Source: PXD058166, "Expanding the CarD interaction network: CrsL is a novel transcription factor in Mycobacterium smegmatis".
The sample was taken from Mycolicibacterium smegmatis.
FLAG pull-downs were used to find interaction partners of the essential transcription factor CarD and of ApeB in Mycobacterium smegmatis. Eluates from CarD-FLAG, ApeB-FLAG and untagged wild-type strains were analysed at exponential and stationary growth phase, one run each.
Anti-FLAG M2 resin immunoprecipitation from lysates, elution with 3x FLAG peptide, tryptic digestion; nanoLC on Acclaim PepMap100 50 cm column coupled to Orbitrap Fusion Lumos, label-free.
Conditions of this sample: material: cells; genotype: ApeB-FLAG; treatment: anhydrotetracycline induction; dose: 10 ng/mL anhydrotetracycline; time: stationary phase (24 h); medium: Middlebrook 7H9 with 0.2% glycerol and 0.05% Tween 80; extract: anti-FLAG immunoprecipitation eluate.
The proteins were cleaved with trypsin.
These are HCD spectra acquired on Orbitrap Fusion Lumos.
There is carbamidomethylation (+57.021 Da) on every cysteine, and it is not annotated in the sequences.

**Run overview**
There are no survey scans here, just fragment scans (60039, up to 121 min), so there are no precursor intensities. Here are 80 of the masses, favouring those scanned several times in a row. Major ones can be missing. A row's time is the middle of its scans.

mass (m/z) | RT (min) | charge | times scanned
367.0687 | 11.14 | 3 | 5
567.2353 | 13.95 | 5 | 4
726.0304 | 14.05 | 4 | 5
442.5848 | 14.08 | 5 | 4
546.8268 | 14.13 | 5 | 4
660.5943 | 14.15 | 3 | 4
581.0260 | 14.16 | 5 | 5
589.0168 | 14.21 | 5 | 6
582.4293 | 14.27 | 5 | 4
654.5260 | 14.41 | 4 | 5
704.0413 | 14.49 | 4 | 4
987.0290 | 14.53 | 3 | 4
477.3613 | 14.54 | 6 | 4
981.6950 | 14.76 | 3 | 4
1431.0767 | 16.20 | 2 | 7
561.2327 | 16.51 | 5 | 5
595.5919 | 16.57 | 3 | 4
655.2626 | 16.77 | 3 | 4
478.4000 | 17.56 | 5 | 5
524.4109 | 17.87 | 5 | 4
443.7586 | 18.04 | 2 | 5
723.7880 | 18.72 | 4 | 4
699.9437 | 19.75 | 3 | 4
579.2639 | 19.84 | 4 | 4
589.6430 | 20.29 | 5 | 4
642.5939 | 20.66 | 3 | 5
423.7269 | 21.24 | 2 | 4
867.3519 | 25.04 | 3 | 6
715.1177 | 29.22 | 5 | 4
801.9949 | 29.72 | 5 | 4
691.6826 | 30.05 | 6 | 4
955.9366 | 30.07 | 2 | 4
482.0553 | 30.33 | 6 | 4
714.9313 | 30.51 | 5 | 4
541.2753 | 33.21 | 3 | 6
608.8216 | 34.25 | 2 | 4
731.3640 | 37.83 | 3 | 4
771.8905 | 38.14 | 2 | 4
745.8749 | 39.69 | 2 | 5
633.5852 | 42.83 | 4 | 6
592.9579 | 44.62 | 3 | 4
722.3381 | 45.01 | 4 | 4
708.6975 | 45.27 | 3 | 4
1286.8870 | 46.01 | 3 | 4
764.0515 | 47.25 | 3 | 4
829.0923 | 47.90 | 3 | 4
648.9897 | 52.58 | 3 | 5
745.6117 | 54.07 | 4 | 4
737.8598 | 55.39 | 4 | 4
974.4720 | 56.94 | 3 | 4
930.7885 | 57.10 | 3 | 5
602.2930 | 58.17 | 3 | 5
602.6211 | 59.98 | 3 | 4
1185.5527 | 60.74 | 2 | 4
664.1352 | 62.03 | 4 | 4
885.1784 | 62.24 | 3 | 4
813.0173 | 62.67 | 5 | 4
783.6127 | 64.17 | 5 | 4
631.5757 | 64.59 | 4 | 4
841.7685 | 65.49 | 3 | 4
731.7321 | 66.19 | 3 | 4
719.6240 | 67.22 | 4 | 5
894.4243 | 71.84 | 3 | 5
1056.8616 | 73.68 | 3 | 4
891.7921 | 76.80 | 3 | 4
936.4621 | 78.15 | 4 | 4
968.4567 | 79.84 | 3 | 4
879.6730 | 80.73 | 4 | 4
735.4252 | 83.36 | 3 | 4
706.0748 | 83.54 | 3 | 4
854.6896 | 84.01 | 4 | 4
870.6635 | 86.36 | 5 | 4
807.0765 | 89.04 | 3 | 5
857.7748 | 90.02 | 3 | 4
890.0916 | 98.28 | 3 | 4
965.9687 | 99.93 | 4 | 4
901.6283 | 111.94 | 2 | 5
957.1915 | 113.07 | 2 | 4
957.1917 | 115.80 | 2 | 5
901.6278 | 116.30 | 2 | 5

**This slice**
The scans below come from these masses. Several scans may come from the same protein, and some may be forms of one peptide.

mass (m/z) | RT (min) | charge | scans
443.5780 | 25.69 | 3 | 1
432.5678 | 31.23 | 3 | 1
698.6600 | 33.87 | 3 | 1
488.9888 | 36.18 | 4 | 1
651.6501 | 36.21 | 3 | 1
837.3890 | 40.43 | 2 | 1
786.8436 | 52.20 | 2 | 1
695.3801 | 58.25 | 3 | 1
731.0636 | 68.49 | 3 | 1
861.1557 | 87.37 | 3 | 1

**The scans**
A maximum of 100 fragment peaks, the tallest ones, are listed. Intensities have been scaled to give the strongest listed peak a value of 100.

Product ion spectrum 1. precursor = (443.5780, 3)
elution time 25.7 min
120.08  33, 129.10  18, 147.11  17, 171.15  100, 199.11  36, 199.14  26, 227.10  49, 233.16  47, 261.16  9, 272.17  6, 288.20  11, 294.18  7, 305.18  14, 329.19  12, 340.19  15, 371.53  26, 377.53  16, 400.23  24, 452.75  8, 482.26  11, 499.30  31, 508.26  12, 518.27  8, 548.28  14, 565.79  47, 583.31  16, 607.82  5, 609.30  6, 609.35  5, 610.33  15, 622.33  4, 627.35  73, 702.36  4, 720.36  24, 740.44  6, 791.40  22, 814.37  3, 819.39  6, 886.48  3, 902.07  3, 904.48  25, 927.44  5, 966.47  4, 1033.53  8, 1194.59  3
Top candidate: VVPELAHTSTFK
Confidence: 99%
Source protein: Fatty-acid-CoA ligase FadD6 (fadD6, I7GER0)
Explained peaks:
147.11	y1+
294.18	y2+
482.26	y4+
583.31	y5+
720.36	y6+
791.40	y7+
904.48	y8+
452.75	y8++
1033.53	y9+
565.79	y10++
377.53	y10+++
199.14	b2+
129.10	y1-H2O+
702.36	y6-H2O+
886.48	y8-H2O+
508.26	y9-H2O++
171.15	a2+
199.11	PE-CO internal
227.10	PE internal
340.19	PEL internal
548.28	PELAH internal
120.08	imm(F)
Likely co-fragmented peptide: FIQVAGPR [z=2] - b2+ 261.16, y2+ 272.17, y3+ 329.19, y4+ 400.23, y5+ 499.30, y6+ 627.35, y7+ 740.44

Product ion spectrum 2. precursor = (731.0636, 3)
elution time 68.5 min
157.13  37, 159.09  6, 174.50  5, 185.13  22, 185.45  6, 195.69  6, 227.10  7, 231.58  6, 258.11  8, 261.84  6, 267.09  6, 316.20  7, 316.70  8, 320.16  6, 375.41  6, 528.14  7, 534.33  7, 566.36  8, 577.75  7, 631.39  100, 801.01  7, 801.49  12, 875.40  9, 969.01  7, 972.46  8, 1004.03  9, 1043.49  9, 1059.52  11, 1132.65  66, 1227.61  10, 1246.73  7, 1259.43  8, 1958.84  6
Top candidate: ALADAFYGHLPAYAVPLFVR
Confidence: 90%
Source protein: Fatty-acid-CoA ligase FadD6 (fadD6, I7GER0)
Explained peaks:
534.33	y4+
631.39	y5+
316.20	y5++
801.49	y7+
1132.65	y10+
1004.03	y18++
185.13	b2+
1059.52	b10+
1227.61	b12+
157.13	a2+
258.11	ADA internal

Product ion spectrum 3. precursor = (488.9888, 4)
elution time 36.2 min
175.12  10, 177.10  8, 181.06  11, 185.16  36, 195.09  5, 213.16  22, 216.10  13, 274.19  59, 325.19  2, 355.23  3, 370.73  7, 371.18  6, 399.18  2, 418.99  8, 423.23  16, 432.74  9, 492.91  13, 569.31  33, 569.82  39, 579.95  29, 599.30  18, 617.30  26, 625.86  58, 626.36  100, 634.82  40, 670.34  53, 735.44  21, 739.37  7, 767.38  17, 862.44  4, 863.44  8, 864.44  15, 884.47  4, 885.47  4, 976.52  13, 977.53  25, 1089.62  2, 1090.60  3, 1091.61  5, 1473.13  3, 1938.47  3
Top candidate: SQGFGHAAFADRLGDTFR
Confidence: 99%
Source protein: Fatty-acid-CoA ligase FadD6 (fadD6, I7GER0)
Explained peaks:
175.12	y1+
423.23	y3+
432.74	y7++
599.30	y10++
634.82	y11++
670.34	y12++
492.91	y13+++
767.38	y14++
579.95	y16+++
216.10	b2+
399.18	GFGH internal

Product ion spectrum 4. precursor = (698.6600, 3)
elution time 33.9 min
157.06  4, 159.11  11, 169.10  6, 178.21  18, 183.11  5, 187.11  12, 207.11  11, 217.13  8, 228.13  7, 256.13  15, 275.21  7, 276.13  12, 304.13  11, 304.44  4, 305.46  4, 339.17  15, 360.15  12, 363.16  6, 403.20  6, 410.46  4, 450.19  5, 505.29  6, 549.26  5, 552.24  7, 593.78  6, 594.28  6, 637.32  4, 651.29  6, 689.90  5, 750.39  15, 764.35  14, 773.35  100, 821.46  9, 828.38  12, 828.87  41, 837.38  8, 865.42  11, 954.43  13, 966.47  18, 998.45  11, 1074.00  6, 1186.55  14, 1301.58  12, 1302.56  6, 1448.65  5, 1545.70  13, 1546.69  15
Top candidate: VSSFQPFDGYTDSSATEKK
Confidence: 99%
Source protein: Fatty-acid-CoA ligase FadD6 (fadD6, I7GER0)
Explained peaks:
275.21	y2+
505.29	y4+
750.39	y7+
865.42	y8+
966.47	y9+
1186.55	y11+
593.78	y11++
1301.58	y12+
651.29	y12++
1448.65	y13+
1545.70	y14+
773.35	y14++
837.38	y15++
954.43	y17++
187.11	b2+
549.26	b5+
764.35	y14-H2O++
828.38	y15-H2O++
828.87	y15-NH3++
169.10	b2-H2O+
256.13	b3-H2O+
403.20	b4-H2O+
159.11	a2+
276.13	FQ internal
360.15	PFD internal
363.16	SFQ internal
450.19	SSFQ internal
594.28	y11++ iso1
1546.69	y14+ iso1

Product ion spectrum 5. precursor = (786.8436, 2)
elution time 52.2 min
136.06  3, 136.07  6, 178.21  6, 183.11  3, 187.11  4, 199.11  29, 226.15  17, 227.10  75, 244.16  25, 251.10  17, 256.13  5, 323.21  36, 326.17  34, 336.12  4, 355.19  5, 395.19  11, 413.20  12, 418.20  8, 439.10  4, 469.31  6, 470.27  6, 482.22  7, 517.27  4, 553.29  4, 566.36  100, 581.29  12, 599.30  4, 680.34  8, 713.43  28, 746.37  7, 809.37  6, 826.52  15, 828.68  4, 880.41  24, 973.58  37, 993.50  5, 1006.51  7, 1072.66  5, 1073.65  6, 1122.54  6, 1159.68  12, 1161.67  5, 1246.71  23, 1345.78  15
Top candidate: DYGDEIAEYVGEGR
Confidence: 90%
Source protein: Thioredoxin-like fold domain-containing protein (MSMEI_1079, I7G4T6)
Explained peaks:
418.20	y4+
517.27	y5+
680.34	y6+
809.37	y7+
880.41	y8+
993.50	y9+
1122.54	y10+
336.12	b3+
251.10	a2+
136.07	imm(Y)

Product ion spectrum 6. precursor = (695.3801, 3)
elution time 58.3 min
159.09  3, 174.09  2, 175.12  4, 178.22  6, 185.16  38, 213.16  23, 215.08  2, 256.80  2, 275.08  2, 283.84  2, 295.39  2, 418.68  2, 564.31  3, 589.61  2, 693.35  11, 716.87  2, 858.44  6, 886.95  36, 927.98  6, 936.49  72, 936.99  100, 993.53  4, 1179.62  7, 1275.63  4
Top candidate: VIVGNGLRPAIWDEFIER
Confidence: 90%
Source protein: Fatty-acid-CoA ligase FadD6 (fadD6, I7GER0)
Explained peaks:
175.12	y1+
564.31	y4+
693.35	y5+
1275.63	y10+
858.44	y14++
886.95	y15++
936.49	y16++
213.16	b2+
927.98	y16-NH3++
185.16	a2+
159.09	imm(W)
936.99	y16++ iso1

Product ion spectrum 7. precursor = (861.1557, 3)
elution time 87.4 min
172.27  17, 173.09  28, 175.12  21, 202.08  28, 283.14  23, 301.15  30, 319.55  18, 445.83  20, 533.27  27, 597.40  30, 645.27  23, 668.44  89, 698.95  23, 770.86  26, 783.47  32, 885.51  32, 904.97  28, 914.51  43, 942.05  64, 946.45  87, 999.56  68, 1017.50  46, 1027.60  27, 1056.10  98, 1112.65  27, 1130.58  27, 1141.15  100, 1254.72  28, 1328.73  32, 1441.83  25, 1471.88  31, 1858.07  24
Top candidate: NSVGLLDLATRLPGFLMDAPVILR
Confidence: 99%
Source protein: Fatty-acid-CoA ligase FadD6 (fadD6, I7GER0)
Explained peaks:
175.12	y1+
597.40	y5+
668.44	y6+
783.47	y7+
914.51	y8+
1027.60	y9+
1328.73	y12+
1441.83	y13+
885.51	y16++
942.05	y17++
999.56	y18++
1056.10	y19++
1112.65	y20++
1141.15	y21++
202.08	b2+
301.15	b3+
283.14	b3-H2O+
173.09	AT internal

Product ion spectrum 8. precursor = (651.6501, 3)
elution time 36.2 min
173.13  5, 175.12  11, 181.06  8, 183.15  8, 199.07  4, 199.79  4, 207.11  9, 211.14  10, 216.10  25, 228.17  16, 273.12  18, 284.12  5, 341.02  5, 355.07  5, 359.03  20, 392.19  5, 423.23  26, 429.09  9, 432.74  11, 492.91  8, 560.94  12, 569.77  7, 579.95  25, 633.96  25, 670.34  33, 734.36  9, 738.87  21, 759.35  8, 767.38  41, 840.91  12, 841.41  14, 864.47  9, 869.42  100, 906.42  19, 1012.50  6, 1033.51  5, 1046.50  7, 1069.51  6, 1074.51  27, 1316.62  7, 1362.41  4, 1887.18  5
The same neutral mass as scan 3, at another charge and at about the same time. The peaks in common include that scan's b2+, y1+, y3+, y7++, y12++, y14++ and y16+++.
Top candidate: SQGFGHAAFADRLGDTFR
Confidence: 90%
Source protein: Fatty-acid-CoA ligase FadD6 (fadD6, I7GER0)
Explained peaks:
175.12	y1+
423.23	y3+
864.47	y7+
432.74	y7++
670.34	y12++
738.87	y13++
767.38	y14++
840.91	y15++
560.94	y15+++
869.42	y16++
579.95	y16+++
216.10	b2+
273.12	b3+
1033.51	y9-NH3+
199.07	b2-NH3+
841.41	y15++ iso1

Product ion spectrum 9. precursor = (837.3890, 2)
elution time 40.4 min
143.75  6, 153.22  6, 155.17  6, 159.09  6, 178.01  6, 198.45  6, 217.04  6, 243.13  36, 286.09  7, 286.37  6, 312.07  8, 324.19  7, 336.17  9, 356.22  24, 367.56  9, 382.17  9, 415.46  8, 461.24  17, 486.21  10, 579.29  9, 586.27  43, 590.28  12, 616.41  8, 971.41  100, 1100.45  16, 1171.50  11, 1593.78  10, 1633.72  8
Top candidate: IEIFAEPQCPPCGR
Confidence: 90%
Source protein: Thioredoxin-like fold domain-containing protein (MSMEI_1079, I7G4T6)
Explained peaks:
586.27	y5+
971.41	y8+
486.21	y8++
1100.45	y9+
1171.50	y10+
243.13	b2+
356.22	b3+
461.24	EIFA internal

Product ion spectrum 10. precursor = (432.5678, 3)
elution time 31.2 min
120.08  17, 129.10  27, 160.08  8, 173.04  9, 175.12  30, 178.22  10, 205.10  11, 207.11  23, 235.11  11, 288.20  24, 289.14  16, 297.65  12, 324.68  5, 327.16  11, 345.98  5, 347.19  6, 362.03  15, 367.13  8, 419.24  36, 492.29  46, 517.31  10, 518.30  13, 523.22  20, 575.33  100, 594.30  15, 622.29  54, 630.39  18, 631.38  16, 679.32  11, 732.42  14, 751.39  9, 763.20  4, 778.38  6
Top candidate: GVGHGDVVGVMLR
Confidence: 99%
Source protein: Fatty-acid-CoA ligase FadD6 (fadD6, I7GER0)
Explained peaks:
175.12	y1+
288.20	y2+
419.24	y3+
575.33	y5+
523.22	b6+
622.29	b7+
778.38	b9+
129.10	a2+
594.30	a7+
367.13	GHGD internal

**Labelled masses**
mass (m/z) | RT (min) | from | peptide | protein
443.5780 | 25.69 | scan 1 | VVPELAHTSTFK | fadD6
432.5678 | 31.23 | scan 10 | GVGHGDVVGVMLR | fadD6
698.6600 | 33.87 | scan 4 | VSSFQPFDGYTDSSATEKK | fadD6
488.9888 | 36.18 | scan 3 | SQGFGHAAFADRLGDTFR | fadD6
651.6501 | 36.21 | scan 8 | SQGFGHAAFADRLGDTFR | fadD6
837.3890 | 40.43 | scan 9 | IEIFAEPQCPPCGR | Thioredoxin-like fold domain-containing protein (I7G4T6)
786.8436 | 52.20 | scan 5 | DYGDEIAEYVGEGR | Thioredoxin-like fold domain-containing protein (I7G4T6)
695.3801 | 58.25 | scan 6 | VIVGNGLRPAIWDEFIER | fadD6
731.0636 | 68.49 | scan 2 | ALADAFYGHLPAYAVPLFVR | fadD6
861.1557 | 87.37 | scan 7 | NSVGLLDLATRLPGFLMDAPVILR | fadD6

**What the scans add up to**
- Scans 1, 2, 3, 4, 6, 7, 8 and 10: 7 peptides of Fatty-acid-CoA ligase FadD6 (fadD6, I7GER0). These scans cover residues 9-32, 92-104, 314-331, 402-420, 441-458 and 513-544 of its 592 residues.
- Scans 5 and 9: 2 peptides of Thioredoxin-like fold domain-containing protein (MSMEI_1079, I7G4T6). These scans cover residues 114-127 and 131-144 of its 281 residues.